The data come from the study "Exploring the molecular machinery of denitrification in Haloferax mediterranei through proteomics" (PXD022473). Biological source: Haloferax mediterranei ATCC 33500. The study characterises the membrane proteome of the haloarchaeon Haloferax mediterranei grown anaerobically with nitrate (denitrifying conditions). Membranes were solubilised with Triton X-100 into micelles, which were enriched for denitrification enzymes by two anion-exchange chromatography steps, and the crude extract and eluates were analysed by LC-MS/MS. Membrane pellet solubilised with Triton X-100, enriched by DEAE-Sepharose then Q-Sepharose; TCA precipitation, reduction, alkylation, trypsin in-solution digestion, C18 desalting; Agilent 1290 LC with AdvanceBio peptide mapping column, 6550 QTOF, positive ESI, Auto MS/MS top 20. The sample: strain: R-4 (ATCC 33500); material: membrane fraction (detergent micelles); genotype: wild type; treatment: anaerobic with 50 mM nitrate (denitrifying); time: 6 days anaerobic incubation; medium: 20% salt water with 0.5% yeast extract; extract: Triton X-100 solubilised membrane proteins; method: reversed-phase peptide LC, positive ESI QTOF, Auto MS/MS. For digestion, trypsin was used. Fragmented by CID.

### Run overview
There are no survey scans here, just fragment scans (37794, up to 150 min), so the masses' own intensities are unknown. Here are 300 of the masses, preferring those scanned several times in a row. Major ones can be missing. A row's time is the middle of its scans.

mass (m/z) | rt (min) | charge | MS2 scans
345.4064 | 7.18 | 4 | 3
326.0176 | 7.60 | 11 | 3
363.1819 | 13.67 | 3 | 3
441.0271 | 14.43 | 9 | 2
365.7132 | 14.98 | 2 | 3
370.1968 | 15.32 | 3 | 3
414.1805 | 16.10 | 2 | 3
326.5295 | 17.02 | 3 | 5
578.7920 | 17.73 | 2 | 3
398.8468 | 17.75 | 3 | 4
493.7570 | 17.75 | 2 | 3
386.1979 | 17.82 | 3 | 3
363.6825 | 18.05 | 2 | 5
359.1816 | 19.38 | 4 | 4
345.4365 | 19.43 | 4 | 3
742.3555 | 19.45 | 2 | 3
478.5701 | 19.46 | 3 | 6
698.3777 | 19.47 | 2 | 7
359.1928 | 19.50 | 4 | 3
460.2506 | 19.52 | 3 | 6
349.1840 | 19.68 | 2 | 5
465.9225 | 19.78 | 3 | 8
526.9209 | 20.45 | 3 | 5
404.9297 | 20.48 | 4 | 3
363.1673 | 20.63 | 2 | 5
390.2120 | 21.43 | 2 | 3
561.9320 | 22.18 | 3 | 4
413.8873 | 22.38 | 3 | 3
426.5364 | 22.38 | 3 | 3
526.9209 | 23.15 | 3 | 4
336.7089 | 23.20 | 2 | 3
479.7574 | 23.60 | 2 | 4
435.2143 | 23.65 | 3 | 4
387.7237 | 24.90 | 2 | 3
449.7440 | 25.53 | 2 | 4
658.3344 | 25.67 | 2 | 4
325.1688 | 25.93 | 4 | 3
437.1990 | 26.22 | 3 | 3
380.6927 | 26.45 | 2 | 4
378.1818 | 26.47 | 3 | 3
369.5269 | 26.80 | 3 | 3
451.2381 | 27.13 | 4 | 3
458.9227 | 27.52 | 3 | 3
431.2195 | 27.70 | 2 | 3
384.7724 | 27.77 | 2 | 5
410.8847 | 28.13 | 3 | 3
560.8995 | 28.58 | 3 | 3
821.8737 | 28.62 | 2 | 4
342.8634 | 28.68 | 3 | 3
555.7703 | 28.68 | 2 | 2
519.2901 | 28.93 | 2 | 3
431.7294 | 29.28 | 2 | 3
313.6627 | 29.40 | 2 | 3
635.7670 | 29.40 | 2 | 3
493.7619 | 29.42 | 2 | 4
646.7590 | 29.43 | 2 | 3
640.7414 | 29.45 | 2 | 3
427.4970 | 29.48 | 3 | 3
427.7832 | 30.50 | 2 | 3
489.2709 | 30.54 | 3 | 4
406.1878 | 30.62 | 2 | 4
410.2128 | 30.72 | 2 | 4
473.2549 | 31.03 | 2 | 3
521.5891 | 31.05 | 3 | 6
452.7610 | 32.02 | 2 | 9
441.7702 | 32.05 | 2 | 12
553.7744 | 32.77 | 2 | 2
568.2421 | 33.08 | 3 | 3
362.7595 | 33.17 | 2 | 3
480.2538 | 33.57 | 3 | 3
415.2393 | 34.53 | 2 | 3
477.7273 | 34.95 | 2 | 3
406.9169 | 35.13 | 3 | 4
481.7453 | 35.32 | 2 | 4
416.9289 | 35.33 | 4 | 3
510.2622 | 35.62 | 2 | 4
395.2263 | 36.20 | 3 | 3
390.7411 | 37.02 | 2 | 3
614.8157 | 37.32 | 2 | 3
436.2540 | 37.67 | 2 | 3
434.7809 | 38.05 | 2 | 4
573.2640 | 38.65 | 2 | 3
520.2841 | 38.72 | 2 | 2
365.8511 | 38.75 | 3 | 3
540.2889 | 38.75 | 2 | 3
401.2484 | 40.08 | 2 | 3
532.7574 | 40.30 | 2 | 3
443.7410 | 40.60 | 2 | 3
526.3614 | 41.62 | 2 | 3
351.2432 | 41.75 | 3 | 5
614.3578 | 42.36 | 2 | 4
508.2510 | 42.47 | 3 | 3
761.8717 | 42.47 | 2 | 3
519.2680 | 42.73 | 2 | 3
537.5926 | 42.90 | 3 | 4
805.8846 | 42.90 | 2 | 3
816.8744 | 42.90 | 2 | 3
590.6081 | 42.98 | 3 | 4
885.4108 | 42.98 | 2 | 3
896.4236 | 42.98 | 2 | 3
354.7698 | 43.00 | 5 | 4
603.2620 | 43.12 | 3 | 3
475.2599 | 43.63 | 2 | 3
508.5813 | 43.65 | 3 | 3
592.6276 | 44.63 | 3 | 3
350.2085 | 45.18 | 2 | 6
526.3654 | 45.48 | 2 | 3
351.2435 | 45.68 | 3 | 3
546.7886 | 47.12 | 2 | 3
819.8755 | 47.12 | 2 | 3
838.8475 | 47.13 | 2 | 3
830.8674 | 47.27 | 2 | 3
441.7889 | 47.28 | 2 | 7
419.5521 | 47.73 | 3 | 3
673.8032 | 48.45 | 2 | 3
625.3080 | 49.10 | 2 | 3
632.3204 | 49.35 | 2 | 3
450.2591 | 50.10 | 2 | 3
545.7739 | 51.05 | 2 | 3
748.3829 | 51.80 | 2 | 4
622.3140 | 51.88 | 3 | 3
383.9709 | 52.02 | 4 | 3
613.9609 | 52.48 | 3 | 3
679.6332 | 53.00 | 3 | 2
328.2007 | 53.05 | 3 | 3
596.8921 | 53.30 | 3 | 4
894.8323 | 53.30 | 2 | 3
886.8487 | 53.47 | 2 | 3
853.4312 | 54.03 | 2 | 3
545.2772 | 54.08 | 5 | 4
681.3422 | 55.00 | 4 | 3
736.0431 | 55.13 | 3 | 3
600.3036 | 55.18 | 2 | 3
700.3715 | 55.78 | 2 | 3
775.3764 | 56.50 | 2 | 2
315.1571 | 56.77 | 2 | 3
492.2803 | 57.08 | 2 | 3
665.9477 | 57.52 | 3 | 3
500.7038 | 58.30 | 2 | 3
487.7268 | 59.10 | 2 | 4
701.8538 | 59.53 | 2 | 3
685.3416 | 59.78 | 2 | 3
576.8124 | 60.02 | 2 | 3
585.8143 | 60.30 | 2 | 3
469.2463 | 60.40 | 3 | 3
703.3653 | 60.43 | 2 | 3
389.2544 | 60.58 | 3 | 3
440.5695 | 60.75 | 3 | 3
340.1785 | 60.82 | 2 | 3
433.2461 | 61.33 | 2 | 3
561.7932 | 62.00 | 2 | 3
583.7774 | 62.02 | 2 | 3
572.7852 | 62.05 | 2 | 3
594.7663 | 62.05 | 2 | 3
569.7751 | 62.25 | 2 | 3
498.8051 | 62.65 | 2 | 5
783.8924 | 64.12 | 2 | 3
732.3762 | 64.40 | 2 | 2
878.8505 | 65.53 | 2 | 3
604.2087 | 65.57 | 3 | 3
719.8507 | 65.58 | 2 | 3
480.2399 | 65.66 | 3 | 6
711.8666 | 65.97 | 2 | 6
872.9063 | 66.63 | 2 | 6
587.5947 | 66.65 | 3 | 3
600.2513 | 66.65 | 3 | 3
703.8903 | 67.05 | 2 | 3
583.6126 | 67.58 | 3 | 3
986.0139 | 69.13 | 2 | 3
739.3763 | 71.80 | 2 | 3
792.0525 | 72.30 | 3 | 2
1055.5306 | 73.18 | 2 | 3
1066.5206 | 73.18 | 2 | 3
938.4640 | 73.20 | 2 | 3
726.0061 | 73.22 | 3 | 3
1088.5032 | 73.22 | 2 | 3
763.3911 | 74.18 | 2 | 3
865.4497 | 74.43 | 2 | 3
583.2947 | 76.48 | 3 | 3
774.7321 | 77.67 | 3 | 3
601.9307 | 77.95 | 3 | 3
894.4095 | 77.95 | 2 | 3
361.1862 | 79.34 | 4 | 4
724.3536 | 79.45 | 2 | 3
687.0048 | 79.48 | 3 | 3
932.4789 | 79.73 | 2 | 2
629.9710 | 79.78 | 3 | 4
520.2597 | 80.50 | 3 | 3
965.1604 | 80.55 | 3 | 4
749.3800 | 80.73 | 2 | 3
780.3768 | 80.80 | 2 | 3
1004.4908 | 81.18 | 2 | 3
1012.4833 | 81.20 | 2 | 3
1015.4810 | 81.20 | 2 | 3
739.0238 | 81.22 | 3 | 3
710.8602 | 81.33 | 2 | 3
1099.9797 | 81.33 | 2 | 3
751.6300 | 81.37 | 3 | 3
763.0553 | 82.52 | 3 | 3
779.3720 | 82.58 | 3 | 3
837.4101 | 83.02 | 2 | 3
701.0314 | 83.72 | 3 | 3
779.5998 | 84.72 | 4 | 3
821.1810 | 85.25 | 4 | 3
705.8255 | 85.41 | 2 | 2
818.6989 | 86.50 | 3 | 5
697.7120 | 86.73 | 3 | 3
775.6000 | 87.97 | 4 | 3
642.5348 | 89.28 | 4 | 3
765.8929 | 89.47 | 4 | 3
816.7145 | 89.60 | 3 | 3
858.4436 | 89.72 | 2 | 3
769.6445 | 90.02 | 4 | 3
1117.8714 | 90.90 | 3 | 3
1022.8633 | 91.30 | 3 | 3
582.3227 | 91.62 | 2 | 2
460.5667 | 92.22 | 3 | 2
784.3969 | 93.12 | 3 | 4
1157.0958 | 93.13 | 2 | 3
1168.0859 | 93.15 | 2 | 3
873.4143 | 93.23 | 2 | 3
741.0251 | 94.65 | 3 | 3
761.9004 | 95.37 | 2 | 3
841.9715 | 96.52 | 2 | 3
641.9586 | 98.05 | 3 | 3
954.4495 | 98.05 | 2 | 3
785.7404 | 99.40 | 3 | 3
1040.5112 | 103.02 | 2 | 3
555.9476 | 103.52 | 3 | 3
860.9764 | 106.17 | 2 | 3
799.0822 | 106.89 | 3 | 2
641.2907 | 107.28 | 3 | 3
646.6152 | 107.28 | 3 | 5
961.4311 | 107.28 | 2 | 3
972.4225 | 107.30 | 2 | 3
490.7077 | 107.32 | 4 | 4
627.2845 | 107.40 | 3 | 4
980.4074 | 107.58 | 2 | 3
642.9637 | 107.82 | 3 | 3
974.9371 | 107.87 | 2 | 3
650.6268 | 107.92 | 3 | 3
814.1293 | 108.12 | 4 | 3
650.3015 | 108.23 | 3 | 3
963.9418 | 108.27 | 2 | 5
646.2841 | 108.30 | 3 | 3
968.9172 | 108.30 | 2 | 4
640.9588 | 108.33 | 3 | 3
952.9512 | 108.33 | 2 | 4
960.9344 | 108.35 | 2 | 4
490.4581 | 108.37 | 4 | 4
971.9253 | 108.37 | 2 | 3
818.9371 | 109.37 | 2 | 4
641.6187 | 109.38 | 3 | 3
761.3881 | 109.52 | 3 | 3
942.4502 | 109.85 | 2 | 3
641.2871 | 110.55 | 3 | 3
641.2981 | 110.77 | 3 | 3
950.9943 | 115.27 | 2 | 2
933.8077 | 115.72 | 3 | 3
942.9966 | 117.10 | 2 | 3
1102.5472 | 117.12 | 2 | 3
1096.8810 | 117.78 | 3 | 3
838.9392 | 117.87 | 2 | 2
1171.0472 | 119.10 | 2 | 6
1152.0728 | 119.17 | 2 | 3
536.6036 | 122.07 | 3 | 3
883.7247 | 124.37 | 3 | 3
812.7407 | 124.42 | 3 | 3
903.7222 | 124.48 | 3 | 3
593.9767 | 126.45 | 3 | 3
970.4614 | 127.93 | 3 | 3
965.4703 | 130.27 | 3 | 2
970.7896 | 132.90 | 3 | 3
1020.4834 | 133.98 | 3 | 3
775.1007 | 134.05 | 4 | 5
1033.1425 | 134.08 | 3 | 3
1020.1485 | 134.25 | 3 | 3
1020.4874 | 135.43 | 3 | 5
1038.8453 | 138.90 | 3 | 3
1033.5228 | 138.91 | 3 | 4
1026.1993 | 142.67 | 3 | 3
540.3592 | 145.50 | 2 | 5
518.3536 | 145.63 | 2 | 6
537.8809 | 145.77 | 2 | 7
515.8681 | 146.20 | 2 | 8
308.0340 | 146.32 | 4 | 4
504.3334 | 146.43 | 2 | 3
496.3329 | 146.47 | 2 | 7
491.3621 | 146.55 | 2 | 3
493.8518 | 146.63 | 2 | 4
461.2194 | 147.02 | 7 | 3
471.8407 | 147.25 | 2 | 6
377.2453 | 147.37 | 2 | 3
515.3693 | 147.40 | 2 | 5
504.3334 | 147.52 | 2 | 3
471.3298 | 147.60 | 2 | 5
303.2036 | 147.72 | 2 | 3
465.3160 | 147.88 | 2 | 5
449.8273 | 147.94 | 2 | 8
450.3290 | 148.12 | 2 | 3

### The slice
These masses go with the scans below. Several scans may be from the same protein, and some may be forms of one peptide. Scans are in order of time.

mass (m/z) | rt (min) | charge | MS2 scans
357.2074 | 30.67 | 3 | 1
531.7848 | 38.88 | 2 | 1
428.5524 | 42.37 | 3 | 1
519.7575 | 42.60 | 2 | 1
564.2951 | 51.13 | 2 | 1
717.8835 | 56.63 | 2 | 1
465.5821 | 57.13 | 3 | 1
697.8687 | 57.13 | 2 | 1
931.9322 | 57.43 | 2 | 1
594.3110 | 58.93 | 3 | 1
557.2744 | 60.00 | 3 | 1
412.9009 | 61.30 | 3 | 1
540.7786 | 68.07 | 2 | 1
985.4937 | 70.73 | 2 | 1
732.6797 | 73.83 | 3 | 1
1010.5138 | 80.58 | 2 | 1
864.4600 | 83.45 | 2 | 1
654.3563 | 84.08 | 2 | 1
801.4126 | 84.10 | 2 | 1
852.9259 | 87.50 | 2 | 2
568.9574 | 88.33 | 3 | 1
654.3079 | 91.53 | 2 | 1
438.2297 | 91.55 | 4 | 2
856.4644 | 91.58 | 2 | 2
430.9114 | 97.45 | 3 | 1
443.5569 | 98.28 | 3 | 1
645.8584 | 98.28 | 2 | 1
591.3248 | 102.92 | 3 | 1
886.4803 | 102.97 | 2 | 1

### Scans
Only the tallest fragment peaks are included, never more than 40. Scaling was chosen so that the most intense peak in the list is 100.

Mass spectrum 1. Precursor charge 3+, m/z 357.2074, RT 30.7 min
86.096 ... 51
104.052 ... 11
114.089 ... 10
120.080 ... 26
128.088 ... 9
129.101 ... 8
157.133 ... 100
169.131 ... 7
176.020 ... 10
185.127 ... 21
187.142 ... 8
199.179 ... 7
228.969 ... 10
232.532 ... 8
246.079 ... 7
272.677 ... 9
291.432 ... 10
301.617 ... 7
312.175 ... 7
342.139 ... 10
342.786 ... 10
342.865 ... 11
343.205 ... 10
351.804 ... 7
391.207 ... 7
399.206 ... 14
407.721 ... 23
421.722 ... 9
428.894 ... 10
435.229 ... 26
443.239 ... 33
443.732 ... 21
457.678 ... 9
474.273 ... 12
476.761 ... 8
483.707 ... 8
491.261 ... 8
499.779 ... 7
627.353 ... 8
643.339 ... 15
Shortlist:
1. AIAK[+43.0058]MISHR - 90%
From: Ester cyclase (HFX_2752, I3R869)
Explained peaks: 86.096 Imm-L/I | 104.052 Imm-M | 157.133 a2 | 185.127 b2 | 312.175 y2 | 399.206 y3 | 407.721 y6++ | 443.239 y7++ | 491.261 y8-NH3++ | 499.779 y8++ | 643.339 y5

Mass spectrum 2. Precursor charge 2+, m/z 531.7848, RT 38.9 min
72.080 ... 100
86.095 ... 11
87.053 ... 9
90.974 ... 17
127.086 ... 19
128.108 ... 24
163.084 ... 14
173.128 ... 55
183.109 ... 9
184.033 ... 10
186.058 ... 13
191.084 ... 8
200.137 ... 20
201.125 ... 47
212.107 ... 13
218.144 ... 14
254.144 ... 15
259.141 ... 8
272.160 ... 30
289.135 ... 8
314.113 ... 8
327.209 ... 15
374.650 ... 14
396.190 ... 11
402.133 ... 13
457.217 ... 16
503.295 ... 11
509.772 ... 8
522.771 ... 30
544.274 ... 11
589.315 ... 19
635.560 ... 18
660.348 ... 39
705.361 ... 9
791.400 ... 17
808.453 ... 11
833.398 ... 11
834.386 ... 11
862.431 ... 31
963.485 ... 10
Shortlist:
1. VTAMAEELAK - 90%
From: 3-phosphoshikimate 1-carboxyvinyltransferase (aroA, I3R4C5)
Explained peaks: 72.080 Imm-V | 86.095 Imm-L/I | 173.128 a2 | 183.109 b2-H2O | 201.125 b2 | 272.160 b3 | 522.771 p-H2O++ | 589.315 y5 | 660.348 y6 | 791.400 y7 | 862.431 y8 | 963.485 y9

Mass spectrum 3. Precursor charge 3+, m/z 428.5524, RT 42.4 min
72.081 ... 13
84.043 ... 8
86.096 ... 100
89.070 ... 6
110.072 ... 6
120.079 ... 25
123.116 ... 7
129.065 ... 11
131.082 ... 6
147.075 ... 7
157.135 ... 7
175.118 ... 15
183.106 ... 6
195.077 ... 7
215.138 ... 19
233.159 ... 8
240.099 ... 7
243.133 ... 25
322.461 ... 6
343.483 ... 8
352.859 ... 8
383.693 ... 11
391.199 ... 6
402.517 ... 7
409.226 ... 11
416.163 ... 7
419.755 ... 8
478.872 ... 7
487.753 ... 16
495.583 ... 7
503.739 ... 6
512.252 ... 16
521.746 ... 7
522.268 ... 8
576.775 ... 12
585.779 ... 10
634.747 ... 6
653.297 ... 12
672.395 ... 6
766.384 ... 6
Shortlist:
1. LEQFLDEHPR - 99%
From: Cytoplasmic chaperone TorD family protein (torD, I3R6P1)
Explained peaks: 84.043 Imm-E-H2O | 86.096 Imm-L/I | 110.072 Imm-H | 120.079 Imm-F | 175.118 y1 | 215.138 a2 | 243.133 b2 | 383.693 y6++ | 409.226 y3 | 512.252 y8-H2O++ | 576.775 y9-H2O++ | 585.779 y9++ | 653.297 y5 | 766.384 y6

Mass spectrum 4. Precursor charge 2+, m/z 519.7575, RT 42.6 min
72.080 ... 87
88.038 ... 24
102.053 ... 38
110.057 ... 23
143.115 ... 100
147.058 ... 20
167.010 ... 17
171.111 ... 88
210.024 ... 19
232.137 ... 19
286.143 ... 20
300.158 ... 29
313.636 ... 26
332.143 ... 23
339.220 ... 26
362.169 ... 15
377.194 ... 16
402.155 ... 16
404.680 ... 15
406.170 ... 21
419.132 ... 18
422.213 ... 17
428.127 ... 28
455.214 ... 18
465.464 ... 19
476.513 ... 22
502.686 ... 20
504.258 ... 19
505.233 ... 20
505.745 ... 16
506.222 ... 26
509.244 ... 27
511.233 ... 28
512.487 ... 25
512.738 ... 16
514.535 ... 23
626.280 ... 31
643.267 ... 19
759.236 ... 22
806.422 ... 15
Shortlist:
1. VAEIVTDGVN and a sodium ion in place of a proton (+21.982 Da), position not fixed by the fragments - 25%
From: ABC transporter substrate-binding protein (HFX_1687, I3R583), if the peptide is right
Explained peaks: 72.080 Imm-V | 171.111 b2 | 300.158 b3 | 626.280 y6

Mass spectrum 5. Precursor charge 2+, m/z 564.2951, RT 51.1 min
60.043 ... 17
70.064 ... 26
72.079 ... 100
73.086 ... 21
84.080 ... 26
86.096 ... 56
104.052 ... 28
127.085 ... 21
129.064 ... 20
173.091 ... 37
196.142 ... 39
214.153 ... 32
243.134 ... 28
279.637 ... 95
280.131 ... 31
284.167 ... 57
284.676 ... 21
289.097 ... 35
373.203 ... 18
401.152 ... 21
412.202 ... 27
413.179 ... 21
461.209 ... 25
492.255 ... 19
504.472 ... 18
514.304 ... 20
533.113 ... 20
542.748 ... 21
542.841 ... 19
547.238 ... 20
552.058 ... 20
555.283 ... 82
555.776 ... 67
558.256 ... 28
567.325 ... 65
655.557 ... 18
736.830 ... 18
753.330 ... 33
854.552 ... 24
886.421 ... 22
Shortlist:
1. QLGMMPPTPR - 60%
From: Ester cyclase (HFX_2752, I3R869), if the peptide is right
Explained peaks: 70.064 Imm-P | 86.096 Imm-L/I | 104.052 Imm-M | 214.153 a2 | 284.167 y5++ | 412.202 b4-H2O | 413.179 b4-NH3 | 555.283 p-H2O++ | 555.776 p-NH3++ | 567.325 y5 | 886.421 y8

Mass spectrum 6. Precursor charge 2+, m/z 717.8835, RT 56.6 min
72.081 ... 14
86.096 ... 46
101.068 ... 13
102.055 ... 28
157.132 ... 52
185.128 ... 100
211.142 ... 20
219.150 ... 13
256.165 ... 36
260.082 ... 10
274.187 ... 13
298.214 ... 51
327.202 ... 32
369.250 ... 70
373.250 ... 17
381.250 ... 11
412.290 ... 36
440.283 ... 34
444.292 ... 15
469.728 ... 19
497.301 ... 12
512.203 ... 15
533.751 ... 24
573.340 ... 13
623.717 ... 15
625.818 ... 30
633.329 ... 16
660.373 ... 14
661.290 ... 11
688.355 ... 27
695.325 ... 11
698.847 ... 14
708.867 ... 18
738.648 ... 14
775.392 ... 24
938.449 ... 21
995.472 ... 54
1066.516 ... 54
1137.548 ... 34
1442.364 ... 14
Shortlist:
1. AILAAGYSDEAVVR - 99%
From: 3-phosphoshikimate 1-carboxyvinyltransferase (aroA, I3R4C5)
Explained peaks: 72.081 Imm-V | 86.096 Imm-L/I | 102.055 Imm-E | 157.132 a2 | 185.128 b2 | 256.165 int LAA | 274.187 y2 | 298.214 b3 | 369.250 b4 | 373.250 y3 | 412.290 a5 | 440.283 b5 | 444.292 y4 | 469.728 y8++ | 497.301 b6 | 573.340 y5 | 625.818 y12++ | 660.373 b7 | 688.355 y6 | 708.867 p-H2O++ | 775.392 y7 | 938.449 y8 | 995.472 y9 | 1066.516 y10 | 1137.548 y11

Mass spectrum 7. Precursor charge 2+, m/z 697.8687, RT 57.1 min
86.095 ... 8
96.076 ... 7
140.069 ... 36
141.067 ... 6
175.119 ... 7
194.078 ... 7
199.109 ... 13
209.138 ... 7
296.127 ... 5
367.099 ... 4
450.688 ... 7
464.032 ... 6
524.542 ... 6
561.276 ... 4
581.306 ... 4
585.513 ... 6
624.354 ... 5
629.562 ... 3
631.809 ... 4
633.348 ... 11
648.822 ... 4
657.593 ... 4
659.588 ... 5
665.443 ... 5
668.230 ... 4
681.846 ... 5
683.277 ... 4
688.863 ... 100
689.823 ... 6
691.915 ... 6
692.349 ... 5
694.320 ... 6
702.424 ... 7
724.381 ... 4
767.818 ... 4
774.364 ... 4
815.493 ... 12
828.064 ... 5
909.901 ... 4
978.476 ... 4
Shortlist:
1. EPTDHLVSVLER - 90%
From: Cytoplasmic chaperone TorD family protein (torD, I3R6P1)
Explained peaks: 86.095 Imm-L/I | 175.119 y1 | 199.109 a2 | 633.348 y11++ | 688.863 p-H2O++ | 702.424 y6 | 774.364 b7-H2O | 815.493 y7 | 978.476 b9

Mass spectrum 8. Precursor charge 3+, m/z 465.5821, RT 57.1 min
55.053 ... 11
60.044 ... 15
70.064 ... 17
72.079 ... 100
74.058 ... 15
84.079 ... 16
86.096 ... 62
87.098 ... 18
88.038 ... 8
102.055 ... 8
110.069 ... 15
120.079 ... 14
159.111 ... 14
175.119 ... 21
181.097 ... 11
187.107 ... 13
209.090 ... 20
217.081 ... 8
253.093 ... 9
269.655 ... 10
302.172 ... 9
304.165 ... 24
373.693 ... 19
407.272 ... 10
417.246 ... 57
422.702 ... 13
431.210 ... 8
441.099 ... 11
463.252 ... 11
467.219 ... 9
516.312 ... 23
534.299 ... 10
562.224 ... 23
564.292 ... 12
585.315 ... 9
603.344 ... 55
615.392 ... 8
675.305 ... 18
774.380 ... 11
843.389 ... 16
Shortlist:
1. EPTDHLVSVLER - 99%
From: Cytoplasmic chaperone TorD family protein (torD, I3R6P1)
Explained peaks: 60.044 Imm-S | 70.064 Imm-P | 72.079 Imm-V | 86.096 Imm-L/I | 102.055 a1 | 110.069 Imm-H | 175.119 y1 | 187.107 int VS | 209.090 b2-H2O | 217.081 int TD | 253.093 int DH | 302.172 y5++ | 304.165 y2 | 417.246 y3 | 431.210 b8-H2O++ | 516.312 y4 | 534.299 y9++ | 562.224 b5-H2O | 603.344 y5 | 675.305 b6-H2O | 774.380 b7-H2O

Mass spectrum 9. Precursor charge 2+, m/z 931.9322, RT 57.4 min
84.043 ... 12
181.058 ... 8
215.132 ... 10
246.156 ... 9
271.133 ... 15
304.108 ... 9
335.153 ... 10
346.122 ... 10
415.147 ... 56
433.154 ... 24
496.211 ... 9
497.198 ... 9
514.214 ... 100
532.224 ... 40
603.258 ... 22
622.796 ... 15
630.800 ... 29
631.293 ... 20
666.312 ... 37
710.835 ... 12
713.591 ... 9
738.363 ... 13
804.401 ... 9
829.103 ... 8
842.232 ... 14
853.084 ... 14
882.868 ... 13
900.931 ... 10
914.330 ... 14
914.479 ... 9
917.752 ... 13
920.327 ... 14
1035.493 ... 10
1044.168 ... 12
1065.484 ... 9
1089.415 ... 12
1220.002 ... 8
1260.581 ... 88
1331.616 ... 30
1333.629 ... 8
Shortlist:
1. [+42.0106]-SSESVAPETENIELC[+57.0215]R - 90%
From: Ester cyclase (HFX_2752, I3R869)
Explained peaks: 84.043 Imm-E-H2O | 346.122 b3 | 415.147 b4-H2O | 433.154 b4 | 514.214 b5-H2O | 532.224 b5 | 603.258 b6 | 630.800 y10++ | 666.312 y11++ | 804.401 y6 | 1260.581 y10 | 1331.616 y11

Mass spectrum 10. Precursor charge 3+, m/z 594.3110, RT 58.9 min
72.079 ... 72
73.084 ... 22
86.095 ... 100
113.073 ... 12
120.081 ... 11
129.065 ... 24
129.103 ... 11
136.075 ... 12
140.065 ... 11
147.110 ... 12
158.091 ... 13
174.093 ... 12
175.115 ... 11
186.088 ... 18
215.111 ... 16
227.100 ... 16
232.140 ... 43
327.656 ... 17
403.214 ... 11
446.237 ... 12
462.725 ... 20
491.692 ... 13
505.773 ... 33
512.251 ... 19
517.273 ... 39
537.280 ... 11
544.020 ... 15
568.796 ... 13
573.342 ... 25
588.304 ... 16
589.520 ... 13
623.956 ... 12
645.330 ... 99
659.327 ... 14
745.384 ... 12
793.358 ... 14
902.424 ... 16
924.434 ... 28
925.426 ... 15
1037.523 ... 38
Shortlist:
1. LTIHGGETDLVGAAVDGR - 90%
From: 3-phosphoshikimate 1-carboxyvinyltransferase (aroA, I3R4C5)
Explained peaks: 72.079 Imm-V | 86.095 Imm-L/I | 129.065 int GA | 158.091 y1-NH3 | 215.111 y2-NH3 | 232.140 y2 | 446.237 y4 | 462.725 b9++ | 517.273 y5 | 537.280 y11++ | 568.796 b11++ | 588.304 y6 | 645.330 y7 | 924.434 b9 | 1037.523 b10

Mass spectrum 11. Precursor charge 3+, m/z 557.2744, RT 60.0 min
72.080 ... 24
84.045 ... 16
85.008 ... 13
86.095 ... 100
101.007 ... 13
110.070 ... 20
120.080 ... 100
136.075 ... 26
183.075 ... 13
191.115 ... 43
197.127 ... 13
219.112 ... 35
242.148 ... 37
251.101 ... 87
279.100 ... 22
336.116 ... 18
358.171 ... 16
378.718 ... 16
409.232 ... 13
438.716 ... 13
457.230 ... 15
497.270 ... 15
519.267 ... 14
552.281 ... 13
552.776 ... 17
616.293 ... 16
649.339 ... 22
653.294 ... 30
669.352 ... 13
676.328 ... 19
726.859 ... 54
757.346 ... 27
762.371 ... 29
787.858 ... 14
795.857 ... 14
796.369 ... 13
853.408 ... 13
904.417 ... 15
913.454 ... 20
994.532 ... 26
Shortlist:
1. DDRLEQFLDEHPR - 90%
From: Cytoplasmic chaperone TorD family protein (torD, I3R6P1)
Explained peaks: 84.045 Imm-E-H2O | 86.095 Imm-L/I | 110.070 Imm-H | 120.080 Imm-F | 409.232 y3 | 457.230 y7++ | 653.294 y5 | 757.346 b6 | 904.417 b7 | 913.454 y7

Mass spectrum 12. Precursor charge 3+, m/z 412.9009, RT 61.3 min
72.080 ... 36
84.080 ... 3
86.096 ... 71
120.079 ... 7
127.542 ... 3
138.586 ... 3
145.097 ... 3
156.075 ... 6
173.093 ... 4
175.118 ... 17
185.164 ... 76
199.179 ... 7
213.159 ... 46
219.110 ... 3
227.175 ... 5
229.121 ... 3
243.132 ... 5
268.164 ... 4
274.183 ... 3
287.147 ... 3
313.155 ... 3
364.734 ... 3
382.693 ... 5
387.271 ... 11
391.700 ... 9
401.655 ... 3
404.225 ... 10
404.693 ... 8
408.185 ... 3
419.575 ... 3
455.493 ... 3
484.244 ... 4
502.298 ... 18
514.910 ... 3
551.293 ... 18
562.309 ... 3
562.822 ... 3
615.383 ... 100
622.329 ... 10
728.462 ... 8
Shortlist:
1. LLEEHRQRR - 70%
From: Uncharacterized protein (BM92_09080, A0A059TMF3), if the peptide is right
Explained peaks: 86.096 Imm-L/I | 175.118 y1 | 199.179 a2 | 227.175 b2 | 562.309 y8++ | 615.383 y4 | 622.329 b5

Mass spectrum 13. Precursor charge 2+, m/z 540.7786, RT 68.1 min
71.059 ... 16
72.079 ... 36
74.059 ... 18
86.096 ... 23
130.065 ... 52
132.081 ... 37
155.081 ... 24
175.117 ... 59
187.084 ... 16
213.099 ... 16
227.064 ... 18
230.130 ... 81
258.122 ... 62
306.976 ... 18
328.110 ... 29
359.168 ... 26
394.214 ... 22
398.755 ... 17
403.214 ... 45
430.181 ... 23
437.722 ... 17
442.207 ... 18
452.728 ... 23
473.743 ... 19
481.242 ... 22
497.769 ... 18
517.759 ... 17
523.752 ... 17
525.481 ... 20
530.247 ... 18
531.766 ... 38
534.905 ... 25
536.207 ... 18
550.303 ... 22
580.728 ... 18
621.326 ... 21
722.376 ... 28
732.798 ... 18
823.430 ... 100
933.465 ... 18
Shortlist:
1. AWTTAFLDR - 99%
From: Cytoplasmic chaperone TorD family protein (torD, I3R6P1)
Explained peaks: 74.059 Imm-T | 86.096 Imm-L/I | 175.117 y1 | 230.130 a2 | 258.122 b2 | 359.168 b3 | 403.214 y7-H2O++ | 442.207 b4-H2O | 531.766 p-H2O++ | 550.303 y4 | 621.326 y5 | 722.376 y6 | 823.430 y7

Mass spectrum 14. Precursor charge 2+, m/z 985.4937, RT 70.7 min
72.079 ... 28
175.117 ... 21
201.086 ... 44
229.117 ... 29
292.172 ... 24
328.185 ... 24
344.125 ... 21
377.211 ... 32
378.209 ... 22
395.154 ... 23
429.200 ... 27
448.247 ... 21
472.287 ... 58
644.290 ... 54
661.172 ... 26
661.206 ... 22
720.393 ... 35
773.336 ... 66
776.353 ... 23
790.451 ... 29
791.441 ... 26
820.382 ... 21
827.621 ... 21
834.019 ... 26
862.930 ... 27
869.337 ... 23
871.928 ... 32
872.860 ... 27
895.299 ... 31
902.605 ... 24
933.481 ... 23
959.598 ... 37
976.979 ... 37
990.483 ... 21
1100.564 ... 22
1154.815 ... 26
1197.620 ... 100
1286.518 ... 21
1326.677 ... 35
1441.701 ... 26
Shortlist:
1. VEAETNEPFYASLAATTR - 90%
From: Cytoplasmic chaperone TorD family protein (torD, I3R6P1)
Explained peaks: 72.079 Imm-V | 175.117 y1 | 201.086 int EA | 229.117 b2 | 377.211 y3 | 429.200 b4 | 448.247 y4 | 644.290 b6 | 773.336 b7 | 790.451 y8 | 976.979 p-NH3++ | 1100.564 y10 | 1197.620 y11 | 1326.677 y12

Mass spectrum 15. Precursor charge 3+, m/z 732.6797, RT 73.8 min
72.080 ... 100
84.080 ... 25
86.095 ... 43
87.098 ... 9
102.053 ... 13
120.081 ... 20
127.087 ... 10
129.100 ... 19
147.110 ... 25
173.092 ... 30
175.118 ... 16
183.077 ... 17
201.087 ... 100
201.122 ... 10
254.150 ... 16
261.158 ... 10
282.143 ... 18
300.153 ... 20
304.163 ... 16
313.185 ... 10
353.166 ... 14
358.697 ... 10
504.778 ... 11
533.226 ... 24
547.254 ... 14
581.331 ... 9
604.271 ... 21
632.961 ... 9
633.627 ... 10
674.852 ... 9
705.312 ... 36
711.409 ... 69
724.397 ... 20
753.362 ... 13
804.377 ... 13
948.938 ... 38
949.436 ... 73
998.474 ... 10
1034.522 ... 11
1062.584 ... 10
Shortlist:
1. EAVPDWHLTVEDVTAQDDR - 90%
From: Ester cyclase (HFX_2752, I3R869)
Explained peaks: 72.080 Imm-V | 86.095 Imm-L/I | 87.098 Imm-L/I M+1 | 102.053 a1 | 173.092 a2 | 175.118 y1 | 183.077 b2-H2O | 201.087 b2 | 201.122 int TV | 282.143 b3-H2O | 300.153 b3 | 353.166 y6++ | 533.226 y4 | 604.271 y5 | 632.961 y16+++ | 705.312 y6 | 804.377 y7 | 948.938 y16++ | 949.436 y16++ M+1 | 998.474 y17++

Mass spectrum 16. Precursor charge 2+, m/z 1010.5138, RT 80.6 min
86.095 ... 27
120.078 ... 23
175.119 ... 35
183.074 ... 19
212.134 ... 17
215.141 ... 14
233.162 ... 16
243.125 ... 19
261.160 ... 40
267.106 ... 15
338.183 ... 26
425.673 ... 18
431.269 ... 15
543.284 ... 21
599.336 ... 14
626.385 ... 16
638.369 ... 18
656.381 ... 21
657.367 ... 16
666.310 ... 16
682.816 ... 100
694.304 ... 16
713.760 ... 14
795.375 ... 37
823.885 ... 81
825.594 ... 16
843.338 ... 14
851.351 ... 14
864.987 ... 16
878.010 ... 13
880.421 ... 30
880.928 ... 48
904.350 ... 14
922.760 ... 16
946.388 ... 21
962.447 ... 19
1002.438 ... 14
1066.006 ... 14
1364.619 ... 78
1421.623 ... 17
Shortlist:
1. LFIGPAGPPC[+57.0215]PPYESVYR - 90%
From: Cytoplasmic chaperone TorD family protein (torD, I3R6P1)
Explained peaks: 86.095 Imm-L/I | 120.078 Imm-F | 175.119 y1 | 233.162 a2 | 261.160 b2 | 338.183 y2 | 431.269 b4 | 638.369 b7-H2O | 656.381 b7 | 682.816 y11++ | 795.375 y14++ | 823.885 y15++ | 880.421 y16++ | 880.928 y16++ M+1 | 1364.619 y11

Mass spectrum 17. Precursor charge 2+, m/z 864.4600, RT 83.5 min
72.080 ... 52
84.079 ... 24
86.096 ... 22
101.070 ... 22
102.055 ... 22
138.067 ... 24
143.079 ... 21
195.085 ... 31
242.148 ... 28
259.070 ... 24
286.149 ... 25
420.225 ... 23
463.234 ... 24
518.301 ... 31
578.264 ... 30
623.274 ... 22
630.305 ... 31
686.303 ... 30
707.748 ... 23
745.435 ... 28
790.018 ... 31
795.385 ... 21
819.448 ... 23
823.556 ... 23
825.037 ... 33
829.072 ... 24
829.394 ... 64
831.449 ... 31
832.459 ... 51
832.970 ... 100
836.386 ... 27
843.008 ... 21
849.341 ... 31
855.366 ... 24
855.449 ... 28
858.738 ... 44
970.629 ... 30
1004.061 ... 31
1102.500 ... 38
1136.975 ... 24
Shortlist:
1. HGPLLNLFQIEM[+15.9949]TAK - 60%
From: ABC transporter substrate-binding protein (HFX_1687, I3R583), if the peptide is right
Explained peaks: 84.079 Imm-K-NH3 | 86.096 Imm-L/I | 101.070 Imm-Q | 102.055 Imm-E | 195.085 b2 | 518.301 b5 | 745.435 b7 | 832.459 p-CH4SO++ | 855.449 p-H2O++

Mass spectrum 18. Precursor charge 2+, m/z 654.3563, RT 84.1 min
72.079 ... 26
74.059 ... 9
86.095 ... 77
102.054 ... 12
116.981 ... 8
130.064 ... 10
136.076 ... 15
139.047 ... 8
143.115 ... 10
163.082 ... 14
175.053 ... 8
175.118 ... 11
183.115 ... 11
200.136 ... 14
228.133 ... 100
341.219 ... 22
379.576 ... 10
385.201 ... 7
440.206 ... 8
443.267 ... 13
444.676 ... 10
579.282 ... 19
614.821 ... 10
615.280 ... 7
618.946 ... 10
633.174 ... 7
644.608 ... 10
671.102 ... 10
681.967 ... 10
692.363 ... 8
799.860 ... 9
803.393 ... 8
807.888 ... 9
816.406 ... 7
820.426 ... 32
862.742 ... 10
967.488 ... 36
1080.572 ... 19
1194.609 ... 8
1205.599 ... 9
Shortlist:
1. LNLFQIEMTAK - 98%
From: ABC transporter substrate-binding protein (HFX_1687, I3R583)
Explained peaks: 74.059 Imm-T | 86.095 Imm-L/I | 102.054 Imm-E | 200.136 a2 | 228.133 b2 | 341.219 b3 | 579.282 y5 | 692.363 y6 | 803.393 y7-NH3 | 820.426 y7 | 967.488 y8 | 1080.572 y9 | 1194.609 y10

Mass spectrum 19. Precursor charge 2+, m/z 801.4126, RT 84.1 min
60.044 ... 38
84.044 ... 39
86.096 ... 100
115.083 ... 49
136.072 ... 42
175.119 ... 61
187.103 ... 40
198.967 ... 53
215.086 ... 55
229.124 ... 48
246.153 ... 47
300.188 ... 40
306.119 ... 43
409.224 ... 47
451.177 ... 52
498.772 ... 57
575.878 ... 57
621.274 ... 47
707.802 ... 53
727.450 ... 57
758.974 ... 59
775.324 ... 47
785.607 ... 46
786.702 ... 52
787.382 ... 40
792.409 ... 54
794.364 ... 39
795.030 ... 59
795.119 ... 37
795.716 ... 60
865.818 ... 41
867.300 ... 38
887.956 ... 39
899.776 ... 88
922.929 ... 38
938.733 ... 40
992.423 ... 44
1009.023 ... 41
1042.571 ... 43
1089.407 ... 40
Shortlist: unassigned

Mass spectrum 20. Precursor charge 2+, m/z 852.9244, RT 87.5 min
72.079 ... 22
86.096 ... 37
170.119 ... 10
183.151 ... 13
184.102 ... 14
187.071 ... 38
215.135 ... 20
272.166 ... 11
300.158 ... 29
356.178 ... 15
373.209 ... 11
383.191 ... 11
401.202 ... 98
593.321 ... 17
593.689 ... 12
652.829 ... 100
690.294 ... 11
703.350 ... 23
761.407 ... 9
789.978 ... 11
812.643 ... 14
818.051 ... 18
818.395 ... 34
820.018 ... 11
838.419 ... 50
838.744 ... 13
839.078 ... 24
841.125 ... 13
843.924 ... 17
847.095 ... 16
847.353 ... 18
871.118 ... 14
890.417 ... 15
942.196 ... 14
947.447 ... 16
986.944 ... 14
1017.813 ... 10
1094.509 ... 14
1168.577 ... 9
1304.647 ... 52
Shortlist:
1. GELTPLFGSLDEVDGR - 90%
From: Cytoplasmic chaperone TorD family protein (torD, I3R6P1)
Explained peaks: 72.079 Imm-V | 86.096 Imm-L/I | 187.071 b2 | 300.158 b3 | 373.209 a4 | 383.191 b4-H2O | 401.202 b4 | 593.321 b6-H2O | 652.829 y12++ | 690.294 y6 | 703.350 y13++ | 843.924 p-H2O++ | 890.417 y8 | 947.447 y9 | 1094.509 y10 | 1304.647 y12

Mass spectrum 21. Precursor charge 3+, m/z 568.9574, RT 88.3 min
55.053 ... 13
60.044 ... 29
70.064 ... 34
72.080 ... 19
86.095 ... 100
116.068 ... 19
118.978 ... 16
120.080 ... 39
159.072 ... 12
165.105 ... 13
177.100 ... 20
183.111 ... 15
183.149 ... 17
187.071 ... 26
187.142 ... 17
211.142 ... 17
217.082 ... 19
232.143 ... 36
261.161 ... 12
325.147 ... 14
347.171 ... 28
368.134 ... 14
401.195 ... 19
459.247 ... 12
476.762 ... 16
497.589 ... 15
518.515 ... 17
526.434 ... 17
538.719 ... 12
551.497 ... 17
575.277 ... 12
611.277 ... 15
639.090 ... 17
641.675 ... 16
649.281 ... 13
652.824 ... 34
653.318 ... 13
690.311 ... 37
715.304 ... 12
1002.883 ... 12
Same neutral mass as scan 20, at another charge. The peaks in common include that scan's b2, b4 and y12++.
Shortlist:
1. GELTPLFGSLDEVDGR - 90%
From: Cytoplasmic chaperone TorD family protein (torD, I3R6P1)
Explained peaks: 60.044 Imm-S | 70.064 Imm-P | 72.080 Imm-V | 86.095 Imm-L/I | 120.080 Imm-F | 183.149 int PL-CO | 187.071 b2 | 211.142 int PL | 232.143 y2 | 261.161 int LF | 347.171 y3 | 401.195 b4 | 575.277 y5 | 652.824 y12++ | 690.311 y6

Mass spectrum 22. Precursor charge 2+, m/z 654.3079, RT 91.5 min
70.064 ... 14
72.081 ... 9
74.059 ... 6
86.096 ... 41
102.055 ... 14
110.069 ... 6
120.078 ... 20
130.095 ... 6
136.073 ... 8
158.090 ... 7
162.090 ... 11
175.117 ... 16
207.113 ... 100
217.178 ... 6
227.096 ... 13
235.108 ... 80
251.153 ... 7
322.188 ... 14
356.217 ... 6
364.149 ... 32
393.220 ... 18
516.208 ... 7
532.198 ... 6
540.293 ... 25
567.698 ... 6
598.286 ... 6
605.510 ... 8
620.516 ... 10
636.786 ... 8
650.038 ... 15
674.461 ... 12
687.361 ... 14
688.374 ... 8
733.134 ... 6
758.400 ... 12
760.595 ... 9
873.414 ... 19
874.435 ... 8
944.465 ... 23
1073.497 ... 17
Shortlist:
1. SFEADAFFAFR - 99%
From: Ester cyclase (HFX_2752, I3R869)
Explained peaks: 102.055 Imm-E | 120.078 Imm-F | 158.090 y1-NH3 | 175.117 y1 | 207.113 a2 | 235.108 b2 | 322.188 y2 | 364.149 b3 | 393.220 y3 | 532.198 b5-H2O | 540.293 y4 | 687.361 y5 | 758.400 y6 | 873.414 y7 | 944.465 y8 | 1073.497 y9

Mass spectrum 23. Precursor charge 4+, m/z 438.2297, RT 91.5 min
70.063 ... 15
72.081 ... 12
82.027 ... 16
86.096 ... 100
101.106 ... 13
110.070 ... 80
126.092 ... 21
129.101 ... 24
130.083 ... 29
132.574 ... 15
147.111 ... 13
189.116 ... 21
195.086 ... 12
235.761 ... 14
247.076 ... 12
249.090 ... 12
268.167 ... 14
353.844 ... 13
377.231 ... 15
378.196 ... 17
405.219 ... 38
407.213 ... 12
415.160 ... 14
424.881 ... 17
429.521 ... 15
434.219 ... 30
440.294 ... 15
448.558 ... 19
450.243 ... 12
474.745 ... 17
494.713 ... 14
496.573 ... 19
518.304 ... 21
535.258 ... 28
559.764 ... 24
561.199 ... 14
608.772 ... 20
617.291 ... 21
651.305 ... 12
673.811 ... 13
Shortlist: unknown

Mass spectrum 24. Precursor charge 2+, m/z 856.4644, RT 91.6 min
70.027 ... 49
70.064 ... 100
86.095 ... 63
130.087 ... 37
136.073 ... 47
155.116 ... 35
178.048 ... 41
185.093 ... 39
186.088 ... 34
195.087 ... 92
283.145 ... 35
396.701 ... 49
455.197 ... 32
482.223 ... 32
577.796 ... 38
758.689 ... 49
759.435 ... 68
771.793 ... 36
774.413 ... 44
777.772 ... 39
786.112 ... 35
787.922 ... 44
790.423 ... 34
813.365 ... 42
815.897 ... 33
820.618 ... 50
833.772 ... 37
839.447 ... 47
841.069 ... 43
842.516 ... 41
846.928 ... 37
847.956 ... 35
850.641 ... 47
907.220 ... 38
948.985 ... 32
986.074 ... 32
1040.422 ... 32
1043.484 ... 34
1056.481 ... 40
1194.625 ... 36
Shortlist:
1. HGPLLNLFQIEMTAK - 60%
From: ABC transporter substrate-binding protein (HFX_1687, I3R583), if the peptide is right
Explained peaks: 70.064 Imm-P | 86.095 Imm-L/I | 130.087 y1-NH3 | 195.087 b2 | 759.435 y13++ | 774.413 b14-H2O++ | 787.922 y14++ | 847.956 p-NH3++ | 1194.625 y10

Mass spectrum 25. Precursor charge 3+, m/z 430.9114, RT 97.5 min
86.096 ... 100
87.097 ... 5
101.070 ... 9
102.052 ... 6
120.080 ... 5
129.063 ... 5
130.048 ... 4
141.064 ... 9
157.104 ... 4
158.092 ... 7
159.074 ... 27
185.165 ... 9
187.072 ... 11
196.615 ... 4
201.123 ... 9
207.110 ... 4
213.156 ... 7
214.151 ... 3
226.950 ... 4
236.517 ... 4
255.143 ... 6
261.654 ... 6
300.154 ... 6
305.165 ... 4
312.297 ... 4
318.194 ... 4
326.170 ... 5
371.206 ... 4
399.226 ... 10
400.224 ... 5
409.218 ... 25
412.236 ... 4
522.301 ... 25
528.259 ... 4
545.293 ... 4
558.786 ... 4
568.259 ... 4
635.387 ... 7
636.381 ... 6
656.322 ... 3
Shortlist:
1. DALVEQILSFR - 90%
From: Ester cyclase (HFX_2752, I3R869)
Explained peaks: 86.096 Imm-L/I | 101.070 Imm-Q | 120.080 Imm-F | 158.092 y1-NH3 | 159.074 a2 | 187.072 b2 | 201.123 int LS | 261.654 y4++ | 300.154 b3 | 318.194 y5++ | 399.226 b4 | 409.218 y3 | 522.301 y4 | 528.259 b5 | 635.387 y5 | 656.322 b6

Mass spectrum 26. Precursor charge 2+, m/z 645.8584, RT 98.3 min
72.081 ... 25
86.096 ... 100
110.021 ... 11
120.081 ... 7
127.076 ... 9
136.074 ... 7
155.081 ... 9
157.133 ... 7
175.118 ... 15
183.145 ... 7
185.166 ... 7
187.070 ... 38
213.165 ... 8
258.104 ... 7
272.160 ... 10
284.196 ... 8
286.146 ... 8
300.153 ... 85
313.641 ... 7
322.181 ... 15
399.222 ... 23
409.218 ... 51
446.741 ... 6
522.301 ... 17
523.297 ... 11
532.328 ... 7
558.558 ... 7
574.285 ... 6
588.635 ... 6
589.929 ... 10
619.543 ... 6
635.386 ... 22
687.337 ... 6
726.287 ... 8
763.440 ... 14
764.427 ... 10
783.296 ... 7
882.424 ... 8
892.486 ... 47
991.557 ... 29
The same neutral mass as scan 25, in a different charge state. Shared peaks include scan 25's b2, b3, b4, y3, y4 and y5.
Shortlist:
1. DALVEQILSFR - 99%
From: Ester cyclase (HFX_2752, I3R869)
Explained peaks: 72.081 Imm-V | 86.096 Imm-L/I | 120.081 Imm-F | 175.118 y1 | 187.070 b2 | 272.160 a3 | 284.196 int ALV | 300.153 b3 | 322.181 y2 | 399.222 b4 | 409.218 y3 | 446.741 y7++ | 522.301 y4 | 635.386 y5 | 763.440 y6 | 892.486 y7 | 991.557 y8

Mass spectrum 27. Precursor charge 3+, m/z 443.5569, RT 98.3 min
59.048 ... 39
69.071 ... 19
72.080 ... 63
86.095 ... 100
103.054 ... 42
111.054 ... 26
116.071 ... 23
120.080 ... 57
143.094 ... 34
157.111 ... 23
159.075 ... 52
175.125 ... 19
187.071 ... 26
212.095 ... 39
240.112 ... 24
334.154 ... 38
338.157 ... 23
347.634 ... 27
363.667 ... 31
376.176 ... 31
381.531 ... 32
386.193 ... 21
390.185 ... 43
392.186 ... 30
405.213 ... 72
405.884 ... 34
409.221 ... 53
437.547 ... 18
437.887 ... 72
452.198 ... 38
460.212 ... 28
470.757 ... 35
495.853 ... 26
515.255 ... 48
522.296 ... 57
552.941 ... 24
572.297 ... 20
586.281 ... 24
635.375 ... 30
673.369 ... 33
Against scan 25, the neutral mass is about 37.94 Da heavier. Shared peaks include that scan's b2, y3, y4 and y5.
Shortlist:
1. DALVEQILSFR with a calcium ion in place of two protons (+37.947 Da); the site is not settled - 90%
From: Ester cyclase (HFX_2752, I3R869)
Explained peaks: 72.080 Imm-V | 86.095 Imm-L/I | 120.080 Imm-F | 159.075 a2 | 187.071 b2 | 381.531 y9+++ | 392.186 y3-NH3 | 405.213 y10+++ | 409.221 y3 | 437.547 p-H2O+++ | 437.887 p-NH3+++ | 515.255 y8++ | 522.296 y4 | 635.375 y5

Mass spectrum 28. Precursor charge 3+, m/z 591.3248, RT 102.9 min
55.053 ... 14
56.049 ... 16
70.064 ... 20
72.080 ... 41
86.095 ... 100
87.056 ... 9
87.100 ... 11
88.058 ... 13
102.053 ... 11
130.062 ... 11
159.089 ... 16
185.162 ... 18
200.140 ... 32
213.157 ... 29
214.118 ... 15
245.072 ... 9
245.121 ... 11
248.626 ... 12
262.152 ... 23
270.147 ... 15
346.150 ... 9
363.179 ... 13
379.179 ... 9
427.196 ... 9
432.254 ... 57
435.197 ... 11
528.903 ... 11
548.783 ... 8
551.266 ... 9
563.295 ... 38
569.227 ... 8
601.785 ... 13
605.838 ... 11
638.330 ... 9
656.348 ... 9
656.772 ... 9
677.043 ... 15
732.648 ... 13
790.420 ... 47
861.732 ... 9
Shortlist:
1. IVEQWNLVNLMGISR - 90%
From: Ester cyclase (HFX_2752, I3R869)
Explained peaks: 72.080 Imm-V | 86.095 Imm-L/I | 87.056 Imm-N | 87.100 Imm-L/I M+1 | 102.053 Imm-E | 159.089 Imm-W | 185.162 a2 | 213.157 b2 | 214.118 int VN | 245.121 y2-NH3 | 262.152 y2 | 432.254 y4 | 563.295 y5 | 638.330 b5-H2O | 656.348 b5 | 790.420 y7

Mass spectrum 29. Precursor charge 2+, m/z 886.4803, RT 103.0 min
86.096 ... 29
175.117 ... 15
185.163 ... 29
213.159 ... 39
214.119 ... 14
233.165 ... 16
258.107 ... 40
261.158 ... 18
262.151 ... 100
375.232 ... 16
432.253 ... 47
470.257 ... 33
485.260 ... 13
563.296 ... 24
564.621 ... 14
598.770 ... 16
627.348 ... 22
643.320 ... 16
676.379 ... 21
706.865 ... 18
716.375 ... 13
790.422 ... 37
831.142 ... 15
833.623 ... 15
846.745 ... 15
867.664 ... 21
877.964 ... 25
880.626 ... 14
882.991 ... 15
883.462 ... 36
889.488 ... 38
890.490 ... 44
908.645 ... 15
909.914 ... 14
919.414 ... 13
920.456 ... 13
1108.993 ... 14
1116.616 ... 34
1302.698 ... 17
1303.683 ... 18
Same neutral mass as scan 28, at another charge and at about the same time. The peaks in common include scan 28's b2, y2, y4, y5 and y7.
Shortlist:
1. IVEQWNLVNLMGISR - 99%
From: Ester cyclase (HFX_2752, I3R869)
Explained peaks: 86.096 Imm-L/I | 175.117 y1 | 185.163 a2 | 213.159 b2 | 214.119 int VN | 258.107 int EQ | 262.151 y2 | 375.232 y3 | 432.253 y4 | 470.257 b4 | 563.296 y5 | 676.379 y6 | 706.865 y12-H2O++ | 790.422 y7 | 877.964 p-NH3++ | 883.462 b7 | 889.488 y8 | 1116.616 y10 | 1302.698 y11

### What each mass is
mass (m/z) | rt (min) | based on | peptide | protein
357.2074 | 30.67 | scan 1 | AIAK[+43.0058]MISHR | Ester cyclase (I3R869)
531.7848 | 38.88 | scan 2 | VTAMAEELAK | aroA
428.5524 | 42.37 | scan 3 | LEQFLDEHPR | torD
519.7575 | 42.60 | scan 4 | VAEIVTDGVN and a sodium ion in place of a proton (+21.982 Da), position not fixed by the fragments (only a guess) | ABC transporter substrate-binding protein (I3R583), if the peptide is right
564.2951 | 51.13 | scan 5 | QLGMMPPTPR (uncertain) | Ester cyclase (I3R869), if the peptide is right
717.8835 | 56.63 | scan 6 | AILAAGYSDEAVVR | aroA
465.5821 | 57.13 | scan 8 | EPTDHLVSVLER | torD
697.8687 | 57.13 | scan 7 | EPTDHLVSVLER | torD
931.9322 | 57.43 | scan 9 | [+42.0106]-SSESVAPETENIELC[+57.0215]R | Ester cyclase (I3R869)
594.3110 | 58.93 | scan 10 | LTIHGGETDLVGAAVDGR | aroA
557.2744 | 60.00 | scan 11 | DDRLEQFLDEHPR | torD
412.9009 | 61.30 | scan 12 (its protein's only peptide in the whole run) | LLEEHRQRR (uncertain) | Uncharacterized protein (A0A059TMF3), if the peptide is right (rests on one peptide)
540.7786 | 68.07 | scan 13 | AWTTAFLDR | torD
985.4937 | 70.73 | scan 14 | VEAETNEPFYASLAATTR | torD
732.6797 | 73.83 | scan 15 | EAVPDWHLTVEDVTAQDDR | Ester cyclase (I3R869)
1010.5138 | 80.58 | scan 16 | LFIGPAGPPC[+57.0215]PPYESVYR | torD
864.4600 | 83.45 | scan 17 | HGPLLNLFQIEM[+15.9949]TAK (uncertain) | ABC transporter substrate-binding protein (I3R583), if the peptide is right
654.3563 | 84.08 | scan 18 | LNLFQIEMTAK | ABC transporter substrate-binding protein (I3R583)
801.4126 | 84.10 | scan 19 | unknown | -
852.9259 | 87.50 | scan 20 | GELTPLFGSLDEVDGR | torD
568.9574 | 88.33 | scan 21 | GELTPLFGSLDEVDGR | torD
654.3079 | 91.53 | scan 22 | SFEADAFFAFR | Ester cyclase (I3R869)
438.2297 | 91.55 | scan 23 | unknown | -
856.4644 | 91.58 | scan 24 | HGPLLNLFQIEMTAK (uncertain) | ABC transporter substrate-binding protein (I3R583), if the peptide is right
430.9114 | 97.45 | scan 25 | DALVEQILSFR | Ester cyclase (I3R869)
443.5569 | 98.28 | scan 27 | DALVEQILSFR with a calcium ion in place of two protons (+37.947 Da) (unlocalised) | Ester cyclase (I3R869)
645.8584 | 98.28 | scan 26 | DALVEQILSFR | Ester cyclase (I3R869)
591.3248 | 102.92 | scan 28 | IVEQWNLVNLMGISR | Ester cyclase (I3R869)
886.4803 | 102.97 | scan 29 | IVEQWNLVNLMGISR | Ester cyclase (I3R869)

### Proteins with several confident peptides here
- Scans 1, 9, 15, 22, 25, 26, 27, 28 and 29: 6 peptides of Ester cyclase (HFX_2752, I3R869). These scans cover residues 2-17, 55-84, 108-118, 124-138 and 149-157 of its 165 residues. Scan 5 may belong here too.
- Scans 2, 6 and 10: 3 peptides of 3-phosphoshikimate 1-carboxyvinyltransferase (aroA, I3R4C5). These scans cover residues 26-39, 343-352 and 364-381 of its 430 residues.
- Scans 3, 7, 8, 11, 13, 14, 16, 20 and 21: 7 peptides of Cytoplasmic chaperone TorD family protein (torD, I3R6P1). These scans cover residues 47-74, 83-100 and 156-195 of its 200 residues.